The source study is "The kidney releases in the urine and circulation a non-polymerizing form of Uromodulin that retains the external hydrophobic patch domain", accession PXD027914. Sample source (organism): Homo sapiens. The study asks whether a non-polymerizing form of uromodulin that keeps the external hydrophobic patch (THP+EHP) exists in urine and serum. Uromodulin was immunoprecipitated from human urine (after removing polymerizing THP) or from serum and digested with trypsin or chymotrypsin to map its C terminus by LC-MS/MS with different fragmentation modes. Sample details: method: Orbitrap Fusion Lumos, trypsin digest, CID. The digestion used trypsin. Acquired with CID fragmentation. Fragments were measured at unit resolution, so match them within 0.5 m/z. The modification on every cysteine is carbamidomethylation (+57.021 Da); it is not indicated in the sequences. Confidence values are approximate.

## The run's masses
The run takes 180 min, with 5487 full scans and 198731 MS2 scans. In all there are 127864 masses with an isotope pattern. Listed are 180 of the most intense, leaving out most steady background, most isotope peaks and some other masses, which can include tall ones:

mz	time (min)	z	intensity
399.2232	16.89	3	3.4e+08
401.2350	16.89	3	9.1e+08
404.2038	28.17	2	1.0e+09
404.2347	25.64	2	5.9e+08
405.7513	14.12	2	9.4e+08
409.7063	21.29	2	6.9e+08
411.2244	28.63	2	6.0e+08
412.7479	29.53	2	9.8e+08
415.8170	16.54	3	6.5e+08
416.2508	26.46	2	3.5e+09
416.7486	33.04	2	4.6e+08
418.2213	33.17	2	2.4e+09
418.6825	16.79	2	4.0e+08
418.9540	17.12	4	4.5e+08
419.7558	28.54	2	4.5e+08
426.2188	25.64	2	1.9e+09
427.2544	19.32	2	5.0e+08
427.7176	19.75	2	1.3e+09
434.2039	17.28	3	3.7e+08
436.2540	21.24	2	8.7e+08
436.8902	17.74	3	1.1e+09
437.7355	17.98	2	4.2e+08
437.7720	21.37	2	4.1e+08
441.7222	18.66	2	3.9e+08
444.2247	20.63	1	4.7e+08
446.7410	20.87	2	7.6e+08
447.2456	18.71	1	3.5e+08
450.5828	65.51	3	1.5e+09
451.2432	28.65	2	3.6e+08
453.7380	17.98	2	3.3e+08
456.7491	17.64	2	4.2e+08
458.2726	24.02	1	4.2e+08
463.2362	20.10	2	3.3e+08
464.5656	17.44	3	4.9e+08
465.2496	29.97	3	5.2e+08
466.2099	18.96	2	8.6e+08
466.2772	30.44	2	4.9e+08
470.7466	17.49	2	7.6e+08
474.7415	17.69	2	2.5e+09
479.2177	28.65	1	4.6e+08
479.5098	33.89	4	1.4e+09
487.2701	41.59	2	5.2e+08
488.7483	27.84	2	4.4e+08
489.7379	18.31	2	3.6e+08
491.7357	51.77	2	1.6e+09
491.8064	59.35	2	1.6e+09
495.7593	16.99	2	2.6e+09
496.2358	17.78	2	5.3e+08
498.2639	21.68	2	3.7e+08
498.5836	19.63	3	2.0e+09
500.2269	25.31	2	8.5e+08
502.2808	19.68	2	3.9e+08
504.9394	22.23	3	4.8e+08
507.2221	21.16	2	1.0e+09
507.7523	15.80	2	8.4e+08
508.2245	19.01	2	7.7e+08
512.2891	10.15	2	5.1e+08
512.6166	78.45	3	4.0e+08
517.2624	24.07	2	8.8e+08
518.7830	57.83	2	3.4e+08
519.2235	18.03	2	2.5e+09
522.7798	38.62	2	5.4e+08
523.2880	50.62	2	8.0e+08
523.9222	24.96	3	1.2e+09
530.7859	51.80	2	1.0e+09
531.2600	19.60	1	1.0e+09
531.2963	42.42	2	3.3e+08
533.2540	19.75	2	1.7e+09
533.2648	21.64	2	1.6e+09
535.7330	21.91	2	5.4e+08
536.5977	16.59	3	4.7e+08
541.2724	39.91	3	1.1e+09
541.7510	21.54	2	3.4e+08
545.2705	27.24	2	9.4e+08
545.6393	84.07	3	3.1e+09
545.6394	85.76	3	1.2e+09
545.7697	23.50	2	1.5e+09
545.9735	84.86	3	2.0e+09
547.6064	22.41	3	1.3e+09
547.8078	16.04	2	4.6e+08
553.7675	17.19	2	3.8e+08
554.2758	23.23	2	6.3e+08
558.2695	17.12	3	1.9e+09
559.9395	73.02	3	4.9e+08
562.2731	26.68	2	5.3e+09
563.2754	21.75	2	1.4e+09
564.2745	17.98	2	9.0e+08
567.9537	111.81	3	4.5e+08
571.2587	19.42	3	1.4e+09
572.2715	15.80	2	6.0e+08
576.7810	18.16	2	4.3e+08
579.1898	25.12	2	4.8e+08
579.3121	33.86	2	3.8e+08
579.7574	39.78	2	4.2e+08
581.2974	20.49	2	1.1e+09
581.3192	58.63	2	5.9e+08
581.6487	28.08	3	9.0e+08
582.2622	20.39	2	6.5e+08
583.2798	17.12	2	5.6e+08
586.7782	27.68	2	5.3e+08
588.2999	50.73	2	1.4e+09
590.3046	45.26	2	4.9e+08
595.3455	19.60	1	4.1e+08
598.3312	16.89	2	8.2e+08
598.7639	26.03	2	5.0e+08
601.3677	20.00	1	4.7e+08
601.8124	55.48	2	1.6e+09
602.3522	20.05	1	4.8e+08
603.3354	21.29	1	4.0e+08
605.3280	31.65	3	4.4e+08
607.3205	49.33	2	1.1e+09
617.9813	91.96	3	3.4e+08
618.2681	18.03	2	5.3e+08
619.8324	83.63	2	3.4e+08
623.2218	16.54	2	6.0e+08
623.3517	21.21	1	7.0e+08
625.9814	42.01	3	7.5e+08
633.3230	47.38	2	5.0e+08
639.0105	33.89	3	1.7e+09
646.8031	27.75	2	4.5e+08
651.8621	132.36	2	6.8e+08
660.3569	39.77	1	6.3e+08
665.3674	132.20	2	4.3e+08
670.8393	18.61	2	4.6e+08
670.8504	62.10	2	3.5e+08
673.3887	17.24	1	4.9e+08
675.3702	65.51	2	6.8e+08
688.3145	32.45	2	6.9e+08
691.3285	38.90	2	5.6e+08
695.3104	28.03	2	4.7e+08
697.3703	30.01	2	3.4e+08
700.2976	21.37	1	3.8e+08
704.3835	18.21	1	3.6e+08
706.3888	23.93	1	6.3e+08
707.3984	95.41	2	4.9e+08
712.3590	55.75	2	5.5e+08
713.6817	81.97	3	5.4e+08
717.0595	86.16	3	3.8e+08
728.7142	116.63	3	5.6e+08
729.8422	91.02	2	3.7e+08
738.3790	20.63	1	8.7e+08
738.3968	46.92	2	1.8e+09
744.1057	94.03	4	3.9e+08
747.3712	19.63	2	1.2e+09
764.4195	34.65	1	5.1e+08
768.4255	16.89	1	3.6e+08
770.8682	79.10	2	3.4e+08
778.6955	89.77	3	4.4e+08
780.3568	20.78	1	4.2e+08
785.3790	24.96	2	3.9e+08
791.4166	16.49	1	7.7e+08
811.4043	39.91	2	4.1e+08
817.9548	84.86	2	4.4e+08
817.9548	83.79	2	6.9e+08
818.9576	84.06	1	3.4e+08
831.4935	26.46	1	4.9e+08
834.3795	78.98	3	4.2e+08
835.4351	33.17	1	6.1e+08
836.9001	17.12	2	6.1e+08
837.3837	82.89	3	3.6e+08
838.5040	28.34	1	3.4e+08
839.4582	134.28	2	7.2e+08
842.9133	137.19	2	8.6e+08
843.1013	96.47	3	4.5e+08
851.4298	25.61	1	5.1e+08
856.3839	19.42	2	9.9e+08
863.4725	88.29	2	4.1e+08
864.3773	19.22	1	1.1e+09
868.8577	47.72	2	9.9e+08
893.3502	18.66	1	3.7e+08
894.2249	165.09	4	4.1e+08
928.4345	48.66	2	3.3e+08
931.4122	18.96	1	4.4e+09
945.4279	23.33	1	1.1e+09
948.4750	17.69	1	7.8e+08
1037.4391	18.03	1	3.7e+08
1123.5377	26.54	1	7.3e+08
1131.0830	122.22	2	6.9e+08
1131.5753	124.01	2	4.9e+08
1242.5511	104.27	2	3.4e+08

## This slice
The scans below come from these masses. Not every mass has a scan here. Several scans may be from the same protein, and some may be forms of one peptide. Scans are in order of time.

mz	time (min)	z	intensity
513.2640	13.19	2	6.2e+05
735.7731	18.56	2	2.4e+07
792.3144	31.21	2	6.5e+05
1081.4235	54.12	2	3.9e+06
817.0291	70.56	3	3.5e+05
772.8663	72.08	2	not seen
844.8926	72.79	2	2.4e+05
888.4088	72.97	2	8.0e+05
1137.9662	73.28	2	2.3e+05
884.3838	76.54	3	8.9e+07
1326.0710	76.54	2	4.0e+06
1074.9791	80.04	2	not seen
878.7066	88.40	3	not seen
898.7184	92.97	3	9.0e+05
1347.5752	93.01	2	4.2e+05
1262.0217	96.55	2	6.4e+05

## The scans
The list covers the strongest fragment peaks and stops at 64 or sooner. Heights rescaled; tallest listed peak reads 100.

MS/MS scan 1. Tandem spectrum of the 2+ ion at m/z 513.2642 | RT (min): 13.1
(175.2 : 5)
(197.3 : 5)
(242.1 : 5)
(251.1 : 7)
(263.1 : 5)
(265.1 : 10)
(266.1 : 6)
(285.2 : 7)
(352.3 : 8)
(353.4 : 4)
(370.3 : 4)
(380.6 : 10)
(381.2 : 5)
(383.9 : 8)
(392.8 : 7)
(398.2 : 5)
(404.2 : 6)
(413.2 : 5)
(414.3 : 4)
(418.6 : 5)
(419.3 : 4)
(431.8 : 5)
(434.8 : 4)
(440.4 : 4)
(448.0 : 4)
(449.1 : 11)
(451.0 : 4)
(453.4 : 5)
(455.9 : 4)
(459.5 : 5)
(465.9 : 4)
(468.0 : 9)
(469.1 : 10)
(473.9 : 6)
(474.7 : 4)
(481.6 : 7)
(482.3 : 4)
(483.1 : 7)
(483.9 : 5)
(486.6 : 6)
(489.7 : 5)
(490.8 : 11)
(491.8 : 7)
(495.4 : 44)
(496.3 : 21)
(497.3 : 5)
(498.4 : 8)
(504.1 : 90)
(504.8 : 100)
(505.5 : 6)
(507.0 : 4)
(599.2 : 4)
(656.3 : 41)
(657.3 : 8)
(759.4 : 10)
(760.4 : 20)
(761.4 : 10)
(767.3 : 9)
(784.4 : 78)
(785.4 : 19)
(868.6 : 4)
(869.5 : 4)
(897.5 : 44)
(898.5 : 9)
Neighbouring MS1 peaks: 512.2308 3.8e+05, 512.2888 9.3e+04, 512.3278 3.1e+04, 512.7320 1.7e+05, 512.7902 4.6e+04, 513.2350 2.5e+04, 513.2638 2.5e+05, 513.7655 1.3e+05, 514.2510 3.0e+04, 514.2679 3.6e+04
Fragment assignments:
  175.2 y1 +R
  498.4 y3 +CY
  599.2 y4 +T
  656.3 y5 +G
  784.4 y6 +Q
  897.5 y7 +I
  242.1 b2 +KI
  370.3 b3 +Q
  767.3 y6-NH3
  352.3 b3-H2O
  504.1 p-H2O++
  657.3 y5 isotope
  785.4 y6 isotope
  898.5 y7 isotope
Best candidate: KIQGTCYR (confidence 99%)
Source protein: Beta-defensin 1 (DEFB1, P60022)

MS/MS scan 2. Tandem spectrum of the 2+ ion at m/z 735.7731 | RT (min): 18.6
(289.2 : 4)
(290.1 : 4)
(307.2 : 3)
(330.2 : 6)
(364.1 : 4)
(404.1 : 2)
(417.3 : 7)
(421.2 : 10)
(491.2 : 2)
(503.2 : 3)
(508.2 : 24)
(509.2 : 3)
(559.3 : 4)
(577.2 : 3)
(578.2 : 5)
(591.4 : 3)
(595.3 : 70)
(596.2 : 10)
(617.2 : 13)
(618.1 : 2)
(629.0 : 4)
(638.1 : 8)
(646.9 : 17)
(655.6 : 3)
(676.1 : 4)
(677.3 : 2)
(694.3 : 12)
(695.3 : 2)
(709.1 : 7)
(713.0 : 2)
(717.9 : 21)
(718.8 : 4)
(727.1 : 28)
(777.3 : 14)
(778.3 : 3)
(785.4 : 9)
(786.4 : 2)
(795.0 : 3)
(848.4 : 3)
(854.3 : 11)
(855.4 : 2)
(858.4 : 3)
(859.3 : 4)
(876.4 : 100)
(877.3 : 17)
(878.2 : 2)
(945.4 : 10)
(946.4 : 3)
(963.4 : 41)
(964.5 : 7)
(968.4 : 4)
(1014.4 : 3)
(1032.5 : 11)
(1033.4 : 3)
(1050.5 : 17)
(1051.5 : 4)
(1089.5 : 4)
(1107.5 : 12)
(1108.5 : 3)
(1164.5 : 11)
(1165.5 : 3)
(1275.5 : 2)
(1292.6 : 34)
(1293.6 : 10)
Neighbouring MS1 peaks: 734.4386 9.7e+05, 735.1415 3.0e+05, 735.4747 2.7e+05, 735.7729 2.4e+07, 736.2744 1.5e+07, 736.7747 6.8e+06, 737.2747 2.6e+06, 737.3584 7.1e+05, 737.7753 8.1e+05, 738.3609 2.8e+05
Fragment assignments:
  307.2 y2 +QC
  364.1 y3 +G
  421.2 y4 +G
  508.2 y5 +S
  595.3 y6 +S
  694.3 y7 +V
  854.3 y8 +C
  968.4 y9 +N
  503.2 b4
  617.2 b5 +N
  777.3 b6 +C
  876.4 b7 +V
  963.4 b8 +S
  1050.5 b9 +S
  1107.5 b10 +G
  1164.5 b11 +G
  1292.6 b12 +Q
  646.9 b12++
  289.2 y2-H2O
  290.1 y2-NH3
  404.1 y4-NH3
  491.2 y5-NH3
  577.2 y6-H2O
  578.2 y6-NH3
  858.4 b7-H2O
  859.3 b7-NH3
  945.4 b8-H2O
  1032.5 b9-H2O
  1089.5 b10-H2O
  1275.5 b12-NH3
  848.4 a7
  727.1 p-H2O++
  509.2 y5 isotope
  596.2 y6 isotope
  618.1 b5 isotope
  695.3 y7 isotope
  778.3 b6 isotope
  855.4 y8 isotope
  877.3 b7 isotope
  964.5 b8 isotope
  1051.5 b9 isotope
  1108.5 b10 isotope
  1165.5 b11 isotope
  1293.6 b12 isotope
Best candidate: SDHYNCVSSGGQC (confidence 99%)
Source protein: Beta-defensin 1 (DEFB1, P60022)

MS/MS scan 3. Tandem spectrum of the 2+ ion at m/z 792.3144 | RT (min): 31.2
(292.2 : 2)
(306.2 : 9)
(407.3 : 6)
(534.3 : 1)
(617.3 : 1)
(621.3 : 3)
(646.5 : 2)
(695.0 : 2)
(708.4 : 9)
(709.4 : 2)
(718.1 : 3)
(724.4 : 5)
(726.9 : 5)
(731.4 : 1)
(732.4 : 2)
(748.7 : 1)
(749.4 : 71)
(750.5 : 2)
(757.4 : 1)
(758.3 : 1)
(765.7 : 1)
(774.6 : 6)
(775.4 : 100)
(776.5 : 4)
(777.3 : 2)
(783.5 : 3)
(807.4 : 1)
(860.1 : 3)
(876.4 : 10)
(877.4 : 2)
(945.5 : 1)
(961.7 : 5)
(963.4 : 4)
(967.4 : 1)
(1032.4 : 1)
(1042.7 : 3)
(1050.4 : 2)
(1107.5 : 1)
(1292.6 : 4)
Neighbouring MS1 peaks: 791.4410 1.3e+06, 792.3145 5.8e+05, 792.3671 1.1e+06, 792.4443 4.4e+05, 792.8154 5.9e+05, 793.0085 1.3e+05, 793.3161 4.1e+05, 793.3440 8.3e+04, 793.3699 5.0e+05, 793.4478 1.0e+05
Against scan 2, the neutral mass is about 113.08 Da heavier. The peaks in common include scan 2's b5, b6, b7, b8, b9, b10 and b12. Moved by the same mass: that scan's y4 to 534.3 (y5 here), y5 to 621.3 (y6 here), y6 to 708.4 (y7 here).
Fragment assignments:
  292.2 y2 +CL
  534.3 y5 +GGQ
  621.3 y6 +S
  708.4 y7 +S
  617.3 b5
  777.3 b6 +C
  876.4 b7 +V
  963.4 b8 +S
  1050.4 b9 +S
  1107.5 b10 +G
  1292.6 b12 +GQ
  726.9 b13++ +C
  945.5 b8-H2O
  783.5 p-H2O++
  709.4 y7 isotope
  877.4 b7 isotope
Best candidate: SDHYNCVSSGGQCL (confidence 99%)
Source protein: Beta-defensin 1 (DEFB1, P60022)

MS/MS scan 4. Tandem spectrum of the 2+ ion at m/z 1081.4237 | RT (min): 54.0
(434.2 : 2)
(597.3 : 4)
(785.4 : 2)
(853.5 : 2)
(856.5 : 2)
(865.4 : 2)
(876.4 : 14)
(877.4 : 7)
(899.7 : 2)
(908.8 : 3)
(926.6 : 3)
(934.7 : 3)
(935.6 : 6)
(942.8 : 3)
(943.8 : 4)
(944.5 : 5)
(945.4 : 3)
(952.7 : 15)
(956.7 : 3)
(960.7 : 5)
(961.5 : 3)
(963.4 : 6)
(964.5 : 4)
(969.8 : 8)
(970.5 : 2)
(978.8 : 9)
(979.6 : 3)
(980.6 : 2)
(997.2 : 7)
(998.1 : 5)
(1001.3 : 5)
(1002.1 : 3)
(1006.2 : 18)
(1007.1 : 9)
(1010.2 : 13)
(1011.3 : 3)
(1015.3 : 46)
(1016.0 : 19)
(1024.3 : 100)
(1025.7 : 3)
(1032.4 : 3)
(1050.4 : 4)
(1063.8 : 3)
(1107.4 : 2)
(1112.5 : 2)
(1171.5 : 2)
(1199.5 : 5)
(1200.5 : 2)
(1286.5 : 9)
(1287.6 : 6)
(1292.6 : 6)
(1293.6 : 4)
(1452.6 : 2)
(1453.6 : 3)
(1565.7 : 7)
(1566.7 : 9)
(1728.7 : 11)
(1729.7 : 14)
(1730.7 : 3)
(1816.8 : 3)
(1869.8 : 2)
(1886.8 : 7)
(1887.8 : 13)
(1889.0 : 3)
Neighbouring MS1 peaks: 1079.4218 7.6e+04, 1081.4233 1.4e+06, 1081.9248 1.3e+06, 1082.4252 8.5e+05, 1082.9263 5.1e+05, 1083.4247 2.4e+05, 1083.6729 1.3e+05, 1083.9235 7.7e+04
Against scan 3, this peptide measures about 578.22 Da heavier. The peaks in common include scan 3's b7, b8, b9, b10 and b12. Shifted by that mass: scan 3's y5 to 1112.5 (y10 here), y6 to 1199.5 (y11 here), y7 to 1286.5 (y12 here).
Fragment assignments:
  434.2 y4
  597.3 y5 +Y
  1112.5 y10
  1199.5 y11 +S
  1286.5 y12 +S
  876.4 b7
  963.4 b8 +S
  1050.4 b9 +S
  1107.4 b10 +G
  1292.6 b12 +GQ
  1452.6 b13 +C
  1565.7 b14 +L
  1728.7 b15 +Y
  1886.8 b17 +SA
  1024.3 b18++ +C
  1032.4 b9-H2O
  1869.8 b17-NH3
  1015.3 b18-H2O++
  877.4 b7 isotope
  964.5 b8 isotope
  1200.5 y11 isotope
  1287.6 y12 isotope
  1293.6 b12 isotope
  1566.7 b14 isotope
  1729.7 b15 isotope
Best candidate: SDHYNCVSSGGQCLYSACP (confidence 99%)
Source protein: Beta-defensin 1 (DEFB1, P60022)

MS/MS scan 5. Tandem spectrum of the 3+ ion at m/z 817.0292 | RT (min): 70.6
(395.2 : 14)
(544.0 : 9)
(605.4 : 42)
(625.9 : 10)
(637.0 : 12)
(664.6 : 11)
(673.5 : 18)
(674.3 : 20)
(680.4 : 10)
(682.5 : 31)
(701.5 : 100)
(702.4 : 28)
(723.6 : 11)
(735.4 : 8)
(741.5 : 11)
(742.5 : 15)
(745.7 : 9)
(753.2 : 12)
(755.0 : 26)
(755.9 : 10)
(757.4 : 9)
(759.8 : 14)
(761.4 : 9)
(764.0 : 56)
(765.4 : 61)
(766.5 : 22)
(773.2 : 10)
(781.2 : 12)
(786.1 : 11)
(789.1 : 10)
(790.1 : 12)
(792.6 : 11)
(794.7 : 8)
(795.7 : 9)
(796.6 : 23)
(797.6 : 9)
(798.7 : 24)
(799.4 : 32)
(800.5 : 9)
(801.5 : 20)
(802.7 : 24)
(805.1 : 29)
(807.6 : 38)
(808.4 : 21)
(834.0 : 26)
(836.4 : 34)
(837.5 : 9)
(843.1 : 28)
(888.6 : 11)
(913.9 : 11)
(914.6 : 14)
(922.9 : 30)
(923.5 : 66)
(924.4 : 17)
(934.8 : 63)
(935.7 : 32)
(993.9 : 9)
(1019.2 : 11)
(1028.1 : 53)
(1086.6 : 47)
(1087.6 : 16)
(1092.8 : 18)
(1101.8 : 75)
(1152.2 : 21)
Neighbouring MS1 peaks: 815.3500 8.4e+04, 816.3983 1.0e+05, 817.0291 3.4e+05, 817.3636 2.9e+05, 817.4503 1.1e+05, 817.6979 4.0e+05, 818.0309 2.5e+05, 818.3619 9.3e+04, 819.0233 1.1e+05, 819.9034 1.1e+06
Fragment assignments:
  395.2 y3 +FTK
  605.4 y5 +PI
  765.4 y6 +C
  836.4 y7 +A
  923.5 y8 +S
  1086.6 y9 +Y
  544.0 y9++
  680.4 y11++ +CL
  773.2 y13++ +GQ
  801.5 y14++ +G
  888.6 y16++ +SS
  674.3 b5
  761.4 b6 +S
  625.9 b11++
  682.5 b12++ +L
  764.0 b13++ +Y
  807.6 b14++ +S
  843.1 b15++ +A
  922.9 b16++ +C
  1028.1 b18++ +PI
  1101.8 b19++ +F
  1152.2 b20++ +T
  673.5 b12-H2O++
  755.0 b13-H2O++
  834.0 b15-H2O++
  913.9 b16-H2O++
  766.5 y6 isotope
  837.5 y7 isotope
  924.4 y8 isotope
  1087.6 y9 isotope
Best candidate: HYNCVSSGGQCLYSACPIFTK (confidence 99%)
Source protein: Beta-defensin 1 (DEFB1, P60022)

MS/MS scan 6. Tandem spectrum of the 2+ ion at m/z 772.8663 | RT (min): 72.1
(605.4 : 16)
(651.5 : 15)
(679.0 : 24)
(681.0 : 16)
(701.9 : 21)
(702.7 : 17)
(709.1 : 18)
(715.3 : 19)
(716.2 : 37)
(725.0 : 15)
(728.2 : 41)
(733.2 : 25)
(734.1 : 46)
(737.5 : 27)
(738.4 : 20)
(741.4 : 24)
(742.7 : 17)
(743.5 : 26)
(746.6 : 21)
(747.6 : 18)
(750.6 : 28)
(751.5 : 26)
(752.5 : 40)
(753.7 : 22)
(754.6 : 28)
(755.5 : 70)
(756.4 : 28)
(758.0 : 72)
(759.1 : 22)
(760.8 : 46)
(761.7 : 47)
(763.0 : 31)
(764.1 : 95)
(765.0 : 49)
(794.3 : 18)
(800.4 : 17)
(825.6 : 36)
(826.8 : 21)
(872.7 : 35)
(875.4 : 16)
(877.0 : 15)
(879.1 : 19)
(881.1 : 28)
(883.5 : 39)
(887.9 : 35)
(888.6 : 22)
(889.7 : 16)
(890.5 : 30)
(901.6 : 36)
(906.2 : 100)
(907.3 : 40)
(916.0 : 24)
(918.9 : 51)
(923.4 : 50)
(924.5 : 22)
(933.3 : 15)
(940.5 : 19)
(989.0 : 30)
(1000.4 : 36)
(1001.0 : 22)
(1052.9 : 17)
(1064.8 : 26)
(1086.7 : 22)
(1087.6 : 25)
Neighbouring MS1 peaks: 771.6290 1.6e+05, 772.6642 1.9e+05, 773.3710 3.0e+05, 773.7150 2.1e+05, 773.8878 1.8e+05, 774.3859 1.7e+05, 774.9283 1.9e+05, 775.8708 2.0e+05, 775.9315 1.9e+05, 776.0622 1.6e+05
Fragment assignments:
  605.4 y5
  923.4 y8 +SAC
  1086.7 y9 +Y
  940.5 b8
  764.1 p-H2O++
  924.5 y8 isotope
Best candidate: GQCLYSACPIFTK (confidence 35%)
Source protein: Beta-defensin 1 (DEFB1, P60022), if the peptide is right

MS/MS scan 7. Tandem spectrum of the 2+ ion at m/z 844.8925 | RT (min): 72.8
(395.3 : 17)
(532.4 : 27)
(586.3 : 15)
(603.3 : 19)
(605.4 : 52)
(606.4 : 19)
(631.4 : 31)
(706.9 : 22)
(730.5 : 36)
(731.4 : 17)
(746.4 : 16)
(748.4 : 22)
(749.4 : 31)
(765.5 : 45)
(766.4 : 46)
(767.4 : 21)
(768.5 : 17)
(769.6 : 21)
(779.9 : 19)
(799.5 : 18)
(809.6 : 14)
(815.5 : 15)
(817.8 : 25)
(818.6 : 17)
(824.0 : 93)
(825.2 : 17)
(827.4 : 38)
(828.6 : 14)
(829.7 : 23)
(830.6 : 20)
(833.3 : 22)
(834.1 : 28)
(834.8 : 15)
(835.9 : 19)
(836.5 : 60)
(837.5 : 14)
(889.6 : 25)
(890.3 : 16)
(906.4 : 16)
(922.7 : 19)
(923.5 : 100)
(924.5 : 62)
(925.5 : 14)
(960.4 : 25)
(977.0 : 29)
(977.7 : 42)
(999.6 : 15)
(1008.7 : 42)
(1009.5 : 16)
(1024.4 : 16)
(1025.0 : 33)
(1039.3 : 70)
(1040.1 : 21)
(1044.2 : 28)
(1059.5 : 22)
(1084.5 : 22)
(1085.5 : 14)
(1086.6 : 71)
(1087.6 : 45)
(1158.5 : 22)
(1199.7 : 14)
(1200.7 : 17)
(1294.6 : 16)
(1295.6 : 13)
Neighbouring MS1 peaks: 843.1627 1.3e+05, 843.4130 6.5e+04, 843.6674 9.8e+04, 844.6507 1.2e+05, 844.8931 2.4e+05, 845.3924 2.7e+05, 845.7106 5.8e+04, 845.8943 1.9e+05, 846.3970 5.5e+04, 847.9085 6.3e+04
Against scan 5, the neutral mass is about 760.30 Da lighter. Recurring here: that scan's y3, y5, y6, y7, y8 and y9.
Fragment assignments:
  395.3 y3 +FTK
  605.4 y5 +PI
  765.5 y6 +C
  836.5 y7 +A
  923.5 y8 +S
  1086.6 y9 +Y
  1199.7 y10 +L
  603.3 b6
  766.4 b7 +Y
  1084.5 b10 +SAC
  1294.6 b12 +PI
  586.3 b6-NH3
  748.4 b7-H2O
  749.4 b7-NH3
  835.9 p-H2O++
  606.4 y5 isotope
  767.4 b7 isotope
  837.5 y7 isotope
  1085.5 b10 isotope
  1087.6 y9 isotope
  1295.6 b12 isotope
Best candidate: SGGQCLYSACPIFTK (confidence 99%)
Source protein: Beta-defensin 1 (DEFB1, P60022)

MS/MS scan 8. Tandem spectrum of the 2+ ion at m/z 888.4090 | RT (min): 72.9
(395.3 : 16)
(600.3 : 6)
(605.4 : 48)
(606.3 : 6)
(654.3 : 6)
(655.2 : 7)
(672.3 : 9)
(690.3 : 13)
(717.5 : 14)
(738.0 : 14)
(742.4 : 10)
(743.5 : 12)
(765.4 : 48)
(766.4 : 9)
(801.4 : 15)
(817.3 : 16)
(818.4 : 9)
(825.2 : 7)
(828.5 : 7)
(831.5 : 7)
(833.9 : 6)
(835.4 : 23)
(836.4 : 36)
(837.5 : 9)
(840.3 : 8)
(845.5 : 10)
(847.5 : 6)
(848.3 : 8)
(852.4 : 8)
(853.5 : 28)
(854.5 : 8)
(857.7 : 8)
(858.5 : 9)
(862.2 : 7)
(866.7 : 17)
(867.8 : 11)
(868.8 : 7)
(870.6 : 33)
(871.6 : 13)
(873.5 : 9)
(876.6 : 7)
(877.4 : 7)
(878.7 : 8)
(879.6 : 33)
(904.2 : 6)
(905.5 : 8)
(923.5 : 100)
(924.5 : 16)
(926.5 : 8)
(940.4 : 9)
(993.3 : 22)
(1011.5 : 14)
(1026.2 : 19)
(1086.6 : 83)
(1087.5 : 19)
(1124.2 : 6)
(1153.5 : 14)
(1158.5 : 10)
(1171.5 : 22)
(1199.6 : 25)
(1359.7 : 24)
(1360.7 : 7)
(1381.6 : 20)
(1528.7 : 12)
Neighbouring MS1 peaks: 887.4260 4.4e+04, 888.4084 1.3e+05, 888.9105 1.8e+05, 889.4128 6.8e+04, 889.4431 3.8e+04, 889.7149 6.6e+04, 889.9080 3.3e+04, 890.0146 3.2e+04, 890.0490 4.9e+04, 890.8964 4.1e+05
Compared with scan 7, the neutral mass is about 87.03 Da heavier. The peaks in common include that scan's y3, y5, y6, y7, y8, y9 and y10. Moved by the same mass: scan 7's b6 to 690.3 (b7 here), b7 to 853.5 (b8 here), b10 to 1171.5 (b11 here), b12 to 1381.6 (b13 here).
Fragment assignments:
  395.3 y3 +FTK
  605.4 y5 +PI
  765.4 y6 +C
  836.4 y7 +A
  923.5 y8 +S
  1086.6 y9 +Y
  1199.6 y10 +L
  600.3 y10++
  1359.7 y11 +C
  801.4 y14++ +GGQ
  690.3 b7
  853.5 b8 +Y
  940.4 b9 +S
  1011.5 b10 +A
  1171.5 b11 +C
  1381.6 b13 +PI
  1528.7 b14 +F
  905.5 y8-H2O
  672.3 b7-H2O
  835.4 b8-H2O
  1153.5 b11-H2O
  879.6 p-H2O++
  606.3 y5 isotope
  766.4 y6 isotope
  837.5 y7 isotope
  854.5 b8 isotope
  924.5 y8 isotope
  1087.5 y9 isotope
  1360.7 y11 isotope
Best candidate: SSGGQCLYSACPIFTK (confidence 99%)
Source protein: Beta-defensin 1 (DEFB1, P60022)

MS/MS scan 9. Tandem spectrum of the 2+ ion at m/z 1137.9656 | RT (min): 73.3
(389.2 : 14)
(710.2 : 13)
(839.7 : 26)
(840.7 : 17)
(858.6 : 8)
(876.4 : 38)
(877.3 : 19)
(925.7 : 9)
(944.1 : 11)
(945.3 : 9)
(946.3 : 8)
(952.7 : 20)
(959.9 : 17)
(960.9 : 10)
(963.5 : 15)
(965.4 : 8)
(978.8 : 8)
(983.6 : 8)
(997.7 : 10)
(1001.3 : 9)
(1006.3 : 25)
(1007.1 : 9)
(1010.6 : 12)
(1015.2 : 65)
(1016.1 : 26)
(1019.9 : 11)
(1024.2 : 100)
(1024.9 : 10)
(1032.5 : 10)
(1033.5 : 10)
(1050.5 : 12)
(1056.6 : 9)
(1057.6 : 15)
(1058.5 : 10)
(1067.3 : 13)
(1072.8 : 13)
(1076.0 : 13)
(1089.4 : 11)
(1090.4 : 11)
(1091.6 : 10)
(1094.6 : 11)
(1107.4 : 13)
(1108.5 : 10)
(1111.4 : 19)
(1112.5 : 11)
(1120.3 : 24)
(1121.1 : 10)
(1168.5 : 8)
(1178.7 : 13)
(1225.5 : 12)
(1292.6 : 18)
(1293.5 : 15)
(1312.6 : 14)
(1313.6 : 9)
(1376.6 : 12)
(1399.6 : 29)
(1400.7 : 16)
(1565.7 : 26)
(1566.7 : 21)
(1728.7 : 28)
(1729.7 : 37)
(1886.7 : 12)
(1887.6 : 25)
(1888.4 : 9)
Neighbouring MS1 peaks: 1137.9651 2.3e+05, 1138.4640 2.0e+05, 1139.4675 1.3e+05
Against scan 4, the neutral mass is about 113.08 Da heavier. Recurring here: scan 4's b8, b9, b10, b12, b14, b15, b17 and b18++. Moved by the same mass: scan 4's y5 to 710.2 (y6 here), y10 to 1225.5 (y11 here), y11 to 1312.6 (y12 here), y12 to 1399.6 (y13 here).
Fragment assignments:
  389.2 y3 +CPI
  710.2 y6 +YSA
  983.6 y8 +CL
  1111.4 y9 +Q
  1168.5 y10 +G
  1225.5 y11 +G
  1312.6 y12 +S
  1399.6 y13 +S
  1094.6 y19++
  876.4 b7
  963.5 b8 +S
  1050.5 b9 +S
  1107.4 b10 +G
  1292.6 b12 +GQ
  1565.7 b14 +CL
  1728.7 b15 +Y
  1886.7 b17 +SA
  944.1 b17++
  1024.2 b18++ +C
  1089.4 b10-H2O
  1015.2 b18-H2O++
  877.3 b7 isotope
  1108.5 b10 isotope
  1112.5 y9 isotope
  1293.5 b12 isotope
  1313.6 y12 isotope
  1400.7 y13 isotope
  1566.7 b14 isotope
Best candidate: SDHYNCVSSGGQCLYSACPI (confidence 99%)
Source protein: Beta-defensin 1 (DEFB1, P60022)

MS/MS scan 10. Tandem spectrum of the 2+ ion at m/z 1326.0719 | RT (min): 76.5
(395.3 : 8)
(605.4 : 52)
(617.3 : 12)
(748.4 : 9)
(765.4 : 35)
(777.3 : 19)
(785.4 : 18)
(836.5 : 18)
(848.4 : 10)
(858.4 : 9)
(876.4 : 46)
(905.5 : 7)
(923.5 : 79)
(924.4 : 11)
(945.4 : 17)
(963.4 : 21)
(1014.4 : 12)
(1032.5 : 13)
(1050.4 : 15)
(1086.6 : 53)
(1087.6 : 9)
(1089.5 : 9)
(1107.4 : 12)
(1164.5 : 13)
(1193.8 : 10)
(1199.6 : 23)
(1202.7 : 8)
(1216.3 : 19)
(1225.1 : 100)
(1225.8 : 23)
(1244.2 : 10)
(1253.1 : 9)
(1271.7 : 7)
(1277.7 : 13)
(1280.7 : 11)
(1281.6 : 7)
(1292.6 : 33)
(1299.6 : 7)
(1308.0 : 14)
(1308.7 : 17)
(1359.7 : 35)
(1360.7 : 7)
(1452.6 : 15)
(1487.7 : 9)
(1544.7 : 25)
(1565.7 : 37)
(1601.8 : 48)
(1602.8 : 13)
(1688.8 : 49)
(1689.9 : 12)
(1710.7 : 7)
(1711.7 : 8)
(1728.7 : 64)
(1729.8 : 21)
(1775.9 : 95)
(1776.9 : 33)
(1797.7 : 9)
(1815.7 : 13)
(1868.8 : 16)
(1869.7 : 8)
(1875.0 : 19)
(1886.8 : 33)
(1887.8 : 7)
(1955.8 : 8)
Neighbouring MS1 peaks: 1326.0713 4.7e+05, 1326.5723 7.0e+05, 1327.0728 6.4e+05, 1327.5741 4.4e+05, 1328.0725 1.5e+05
Against scan 5, the neutral mass is about 202.06 Da heavier. Shared peaks include scan 5's y3, y5, y6, y7, y8 and y9. Shifted by that mass, divided by the ion's charge: that scan's b5 to 876.4 (b7 here), b6 to 963.4 (b8 here), b19++ to 1202.7 (b21++ here), b20++ to 1253.1 (b22++ here).
Fragment assignments:
  395.3 y3 +FTK
  605.4 y5 +PI
  765.4 y6 +C
  836.5 y7 +A
  923.5 y8 +S
  1086.6 y9 +Y
  1199.6 y10 +L
  1359.7 y11 +C
  1487.7 y12 +Q
  1544.7 y13 +G
  1601.8 y14 +G
  1688.8 y15 +S
  1775.9 y16 +S
  1875.0 y17 +V
  1225.1 y21++
  617.3 b5
  777.3 b6 +C
  876.4 b7 +V
  963.4 b8 +S
  1050.4 b9 +S
  1107.4 b10 +G
  1164.5 b11 +G
  1292.6 b12 +Q
  1452.6 b13 +C
  1565.7 b14 +L
  1728.7 b15 +Y
  1815.7 b16 +S
  1886.8 b17 +A
  1202.7 b21++
  1253.1 b22++ +T
  748.4 y6-NH3
  905.5 y8-H2O
  1216.3 y21-H2O++
  858.4 b7-H2O
  945.4 b8-H2O
  1032.5 b9-H2O
  1089.5 b10-H2O
  1710.7 b15-H2O
  1711.7 b15-NH3
  1797.7 b16-H2O
  1868.8 b17-H2O
  848.4 a7
  924.4 y8 isotope
  1087.6 y9 isotope
  1360.7 y11 isotope
  1602.8 y14 isotope
  1689.9 y15 isotope
  1729.8 b15 isotope
  1776.9 y16 isotope
  1887.8 b17 isotope
Best candidate: SDHYNCVSSGGQCLYSACPIFTK (confidence 99%)
Source protein: Beta-defensin 1 (DEFB1, P60022)

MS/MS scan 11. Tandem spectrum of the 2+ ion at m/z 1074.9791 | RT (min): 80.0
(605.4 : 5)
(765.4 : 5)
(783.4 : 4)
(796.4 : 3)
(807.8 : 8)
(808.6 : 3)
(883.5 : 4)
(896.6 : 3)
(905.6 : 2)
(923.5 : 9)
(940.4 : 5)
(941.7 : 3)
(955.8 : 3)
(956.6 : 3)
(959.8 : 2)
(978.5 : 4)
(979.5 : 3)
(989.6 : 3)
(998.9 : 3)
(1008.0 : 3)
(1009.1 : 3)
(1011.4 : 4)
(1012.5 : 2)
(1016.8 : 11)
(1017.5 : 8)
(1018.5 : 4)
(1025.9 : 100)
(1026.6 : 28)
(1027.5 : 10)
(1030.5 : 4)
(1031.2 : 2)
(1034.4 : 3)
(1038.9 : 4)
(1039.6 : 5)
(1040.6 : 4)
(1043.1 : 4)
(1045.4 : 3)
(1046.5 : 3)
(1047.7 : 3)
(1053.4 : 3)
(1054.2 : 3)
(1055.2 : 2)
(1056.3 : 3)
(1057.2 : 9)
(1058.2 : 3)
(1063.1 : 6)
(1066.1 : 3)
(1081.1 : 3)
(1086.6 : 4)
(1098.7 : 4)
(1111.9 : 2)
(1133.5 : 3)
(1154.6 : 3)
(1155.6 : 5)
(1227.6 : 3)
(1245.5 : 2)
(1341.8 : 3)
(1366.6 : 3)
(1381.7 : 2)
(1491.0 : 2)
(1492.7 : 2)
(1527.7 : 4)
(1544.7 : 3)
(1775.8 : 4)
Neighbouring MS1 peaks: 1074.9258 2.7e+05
Against scan 5, the neutral mass is about 300.12 Da lighter. Recurring here: that scan's y5, y6, y8 and y9.
Fragment assignments:
  605.4 y5
  765.4 y6 +C
  923.5 y8 +SA
  1086.6 y9 +Y
  1775.8 y16
  1045.4 b10-H2O
  1366.6 b13-H2O
  1066.1 p-H2O++
Best candidate: NCVSSGGQCLYSACPIFTK (confidence 90%)
Source protein: Beta-defensin 1 (DEFB1, P60022)

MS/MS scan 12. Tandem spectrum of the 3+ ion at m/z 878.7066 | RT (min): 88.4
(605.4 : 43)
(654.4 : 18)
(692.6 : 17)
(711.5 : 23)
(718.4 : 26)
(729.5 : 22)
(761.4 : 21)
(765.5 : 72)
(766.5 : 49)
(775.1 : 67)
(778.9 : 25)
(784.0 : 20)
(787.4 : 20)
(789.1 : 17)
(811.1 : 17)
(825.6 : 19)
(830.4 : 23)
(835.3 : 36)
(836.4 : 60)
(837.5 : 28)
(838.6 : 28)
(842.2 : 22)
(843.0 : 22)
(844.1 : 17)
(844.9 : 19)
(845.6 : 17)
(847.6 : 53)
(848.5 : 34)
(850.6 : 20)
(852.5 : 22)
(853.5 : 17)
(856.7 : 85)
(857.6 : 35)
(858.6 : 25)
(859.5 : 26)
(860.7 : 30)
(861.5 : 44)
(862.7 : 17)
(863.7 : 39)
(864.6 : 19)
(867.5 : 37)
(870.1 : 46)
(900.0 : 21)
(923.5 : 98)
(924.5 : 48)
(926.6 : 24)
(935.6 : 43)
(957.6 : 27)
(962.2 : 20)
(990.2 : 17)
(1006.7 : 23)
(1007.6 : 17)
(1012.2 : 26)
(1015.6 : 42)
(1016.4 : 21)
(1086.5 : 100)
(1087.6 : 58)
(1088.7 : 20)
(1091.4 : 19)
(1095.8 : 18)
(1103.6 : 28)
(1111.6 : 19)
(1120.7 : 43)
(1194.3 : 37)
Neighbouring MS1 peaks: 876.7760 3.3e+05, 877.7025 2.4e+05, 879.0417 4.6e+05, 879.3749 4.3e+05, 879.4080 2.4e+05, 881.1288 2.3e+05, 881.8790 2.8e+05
Fragment assignments:
  605.4 y5
  765.5 y6 +C
  836.4 y7 +A
  923.5 y8 +S
  1086.5 y9 +Y
  844.9 y15++
  718.4 b13++
  775.1 b14++ +L
  856.7 b15++ +Y
  900.0 b16++ +S
  935.6 b17++ +A
  1015.6 b18++ +C
  1120.7 b20++ +PI
  1194.3 b21++ +F
  926.6 b17-H2O++
  1111.6 b20-H2O++
  837.5 y7 isotope
  924.5 y8 isotope
  1087.6 y9 isotope
Best candidate: SDHYN[Ammonia-loss]CVSSGGQCLYSACPIFTK (confidence 35%)
Source protein: Beta-defensin 1 (DEFB1, P60022), if the peptide is right

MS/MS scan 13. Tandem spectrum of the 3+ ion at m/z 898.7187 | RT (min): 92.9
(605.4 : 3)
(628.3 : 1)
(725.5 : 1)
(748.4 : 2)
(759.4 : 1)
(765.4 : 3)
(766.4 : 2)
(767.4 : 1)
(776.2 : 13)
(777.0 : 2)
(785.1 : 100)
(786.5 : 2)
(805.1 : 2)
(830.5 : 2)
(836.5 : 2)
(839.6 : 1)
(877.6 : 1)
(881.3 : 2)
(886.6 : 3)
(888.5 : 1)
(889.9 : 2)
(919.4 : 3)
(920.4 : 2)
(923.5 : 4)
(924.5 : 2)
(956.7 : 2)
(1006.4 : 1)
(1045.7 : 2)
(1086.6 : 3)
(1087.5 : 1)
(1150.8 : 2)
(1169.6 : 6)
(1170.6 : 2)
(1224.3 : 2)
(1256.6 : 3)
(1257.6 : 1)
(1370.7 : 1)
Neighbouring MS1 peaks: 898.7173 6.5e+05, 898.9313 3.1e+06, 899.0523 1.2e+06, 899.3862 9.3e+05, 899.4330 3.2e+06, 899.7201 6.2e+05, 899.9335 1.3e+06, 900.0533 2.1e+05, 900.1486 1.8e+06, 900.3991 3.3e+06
Fragment assignments:
  605.4 y5
  765.4 y6 +C
  923.5 y8 +SA
  1086.6 y9 +Y
  919.4 b7
  886.6 b15++
  1150.8 b20++
  1224.3 b21++ +F
  766.4 y6 isotope
  920.4 b7 isotope
  924.5 y8 isotope
  1087.5 y9 isotope
Best candidate: [Carbamyl]-SDHYNCVSSGGQCLYSACPIFTK (confidence 35%)
Source protein: Beta-defensin 1 (DEFB1, P60022), if the peptide is right

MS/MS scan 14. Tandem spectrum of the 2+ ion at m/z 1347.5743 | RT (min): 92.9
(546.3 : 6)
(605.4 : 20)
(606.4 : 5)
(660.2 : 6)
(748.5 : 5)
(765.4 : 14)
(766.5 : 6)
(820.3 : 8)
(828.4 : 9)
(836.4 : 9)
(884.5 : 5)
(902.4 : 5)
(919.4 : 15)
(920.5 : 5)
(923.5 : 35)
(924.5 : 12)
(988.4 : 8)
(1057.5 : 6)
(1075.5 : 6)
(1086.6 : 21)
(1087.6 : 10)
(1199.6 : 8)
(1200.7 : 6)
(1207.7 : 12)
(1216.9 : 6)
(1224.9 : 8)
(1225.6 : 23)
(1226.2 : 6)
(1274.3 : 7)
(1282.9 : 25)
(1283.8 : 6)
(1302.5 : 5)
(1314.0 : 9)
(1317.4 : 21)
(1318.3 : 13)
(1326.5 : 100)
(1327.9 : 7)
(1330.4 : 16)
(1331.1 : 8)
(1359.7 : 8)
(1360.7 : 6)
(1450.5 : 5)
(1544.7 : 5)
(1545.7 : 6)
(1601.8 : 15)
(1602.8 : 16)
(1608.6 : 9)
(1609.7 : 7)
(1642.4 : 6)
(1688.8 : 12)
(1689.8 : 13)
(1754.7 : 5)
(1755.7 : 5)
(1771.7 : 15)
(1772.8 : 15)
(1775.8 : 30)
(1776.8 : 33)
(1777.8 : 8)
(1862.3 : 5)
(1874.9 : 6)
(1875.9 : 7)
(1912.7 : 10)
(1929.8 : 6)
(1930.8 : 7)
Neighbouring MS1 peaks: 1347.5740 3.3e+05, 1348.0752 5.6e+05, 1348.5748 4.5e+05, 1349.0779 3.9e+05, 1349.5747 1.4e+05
Relative to scan 10, this peptide measures about 43.00 Da heavier. Recurring here: that scan's y9, y10, y11, y13, y14, y15, y16 and y17. Shifted by that mass: that scan's b5 to 660.2, b6 to 820.3, b7 to 919.4, b14 to 1608.6, b15 to 1771.7.
Fragment assignments:
  605.4 y5
  765.4 y6 +C
  836.4 y7 +A
  923.5 y8 +S
  1086.6 y9 +Y
  1199.6 y10 +L
  1359.7 y11 +C
  1544.7 y13 +GQ
  1601.8 y14 +G
  1688.8 y15 +S
  1775.8 y16 +S
  1874.9 y17 +V
  1282.9 y22++
  546.3 b4
  660.2 b5 +N
  820.3 b6 +C
  919.4 b7 +V
  1608.6 b14
  1771.7 b15 +Y
  1929.8 b17 +SA
  902.4 b7-NH3
  988.4 b8-H2O
  1075.5 b9-H2O
  1317.4 b12-H2O
  1754.7 b15-NH3
  1912.7 b17-NH3
  606.4 y5 isotope
  766.5 y6 isotope
  920.5 b7 isotope
  924.5 y8 isotope
  1087.6 y9 isotope
  1200.7 y10 isotope
  1318.3 b12-H2O isotope
  1360.7 y11 isotope
  1545.7 y13 isotope
  1602.8 y14 isotope
  1609.7 b14 isotope
  1689.8 y15 isotope
  1755.7 b15-NH3 isotope
  1772.8 b15 isotope
  1776.8 y16 isotope
  1875.9 y17 isotope
  1930.8 b17 isotope
Best candidate: [Carbamyl]-SDHYNCVSSGGQCLYSACPIFTK (confidence 85%)
Source protein: Beta-defensin 1 (DEFB1, P60022)

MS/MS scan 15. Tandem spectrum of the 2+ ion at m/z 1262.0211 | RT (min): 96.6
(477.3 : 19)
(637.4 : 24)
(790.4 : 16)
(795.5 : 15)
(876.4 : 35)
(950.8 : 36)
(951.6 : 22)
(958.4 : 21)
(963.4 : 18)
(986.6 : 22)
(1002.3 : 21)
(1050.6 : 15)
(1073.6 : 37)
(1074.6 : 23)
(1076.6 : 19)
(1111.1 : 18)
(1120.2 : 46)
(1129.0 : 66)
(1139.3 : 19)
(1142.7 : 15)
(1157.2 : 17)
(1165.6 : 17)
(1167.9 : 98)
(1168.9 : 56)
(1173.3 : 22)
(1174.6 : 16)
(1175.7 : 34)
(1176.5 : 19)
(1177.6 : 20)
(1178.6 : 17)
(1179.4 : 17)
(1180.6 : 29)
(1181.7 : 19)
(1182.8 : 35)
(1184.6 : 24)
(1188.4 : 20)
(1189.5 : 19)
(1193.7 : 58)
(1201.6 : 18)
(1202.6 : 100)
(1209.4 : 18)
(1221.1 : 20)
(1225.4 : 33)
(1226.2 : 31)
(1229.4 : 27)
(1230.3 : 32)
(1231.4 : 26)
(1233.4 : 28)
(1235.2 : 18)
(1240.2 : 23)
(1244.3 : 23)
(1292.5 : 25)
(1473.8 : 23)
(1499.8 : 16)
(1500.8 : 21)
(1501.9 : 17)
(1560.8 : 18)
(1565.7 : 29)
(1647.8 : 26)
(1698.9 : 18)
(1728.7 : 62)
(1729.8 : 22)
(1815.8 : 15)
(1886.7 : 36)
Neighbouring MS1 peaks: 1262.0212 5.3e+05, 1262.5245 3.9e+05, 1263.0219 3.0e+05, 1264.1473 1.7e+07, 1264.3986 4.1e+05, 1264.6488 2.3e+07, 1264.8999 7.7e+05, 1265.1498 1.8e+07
Compared with scan 10, the neutral mass is about 128.10 Da lighter. Recurring here: that scan's b7, b8, b12, b14, b15, b16, b17 and b21++. Shifted by that mass: scan 10's y5 to 477.3 (y4 here), y6 to 637.4 (y5 here), y8 to 795.5 (y7 here), y9 to 958.4 (y8 here), y14 to 1473.8 (y13 here).
Fragment assignments:
  477.3 y4
  637.4 y5 +C
  795.5 y7 +SA
  958.4 y8 +Y
  1473.8 y13
  1560.8 y14 +S
  1647.8 y15 +S
  876.4 b7
  963.4 b8 +S
  1292.5 b12
  1565.7 b14 +CL
  1728.7 b15 +Y
  1815.8 b16 +S
  1886.7 b17 +A
  1129.0 b20++ +CPI
  1202.6 b21++ +F
Best candidate: SDHYNCVSSGGQCLYSACPIFT (confidence 99%)
Source protein: Beta-defensin 1 (DEFB1, P60022)

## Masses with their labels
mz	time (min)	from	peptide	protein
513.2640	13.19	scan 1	KIQGTCYR	DEFB1
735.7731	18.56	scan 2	SDHYNCVSSGGQC	DEFB1
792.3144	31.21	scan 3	SDHYNCVSSGGQCL	DEFB1
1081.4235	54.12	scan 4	SDHYNCVSSGGQCLYSACP	DEFB1
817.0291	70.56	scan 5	HYNCVSSGGQCLYSACPIFTK	DEFB1
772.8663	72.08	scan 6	GQCLYSACPIFTK (only a guess)	DEFB1, if the peptide is right
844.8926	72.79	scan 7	SGGQCLYSACPIFTK	DEFB1
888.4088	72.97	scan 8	SSGGQCLYSACPIFTK	DEFB1
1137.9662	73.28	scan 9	SDHYNCVSSGGQCLYSACPI	DEFB1
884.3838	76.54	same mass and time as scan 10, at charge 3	SDHYNCVSSGGQCLYSACPIFTK	DEFB1
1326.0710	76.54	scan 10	SDHYNCVSSGGQCLYSACPIFTK	DEFB1
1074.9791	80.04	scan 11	NCVSSGGQCLYSACPIFTK	DEFB1
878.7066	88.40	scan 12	SDHYN[Ammonia-loss]CVSSGGQCLYSACPIFTK (only a guess)	DEFB1, if the peptide is right
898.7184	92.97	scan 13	[Carbamyl]-SDHYNCVSSGGQCLYSACPIFTK (only a guess)	DEFB1, if the peptide is right
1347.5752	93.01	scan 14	[Carbamyl]-SDHYNCVSSGGQCLYSACPIFTK	DEFB1
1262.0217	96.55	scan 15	SDHYNCVSSGGQCLYSACPIFT	DEFB1

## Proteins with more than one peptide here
- Scans 1, 2, 3, 4, 5, 7, 8, 9, 10, 11, 14 and 15: 11 peptides of Beta-defensin 1 (DEFB1, P60022). These scans cover residues 32-61 of its 68 residues. Scans 6, 12 and 13 may belong here too.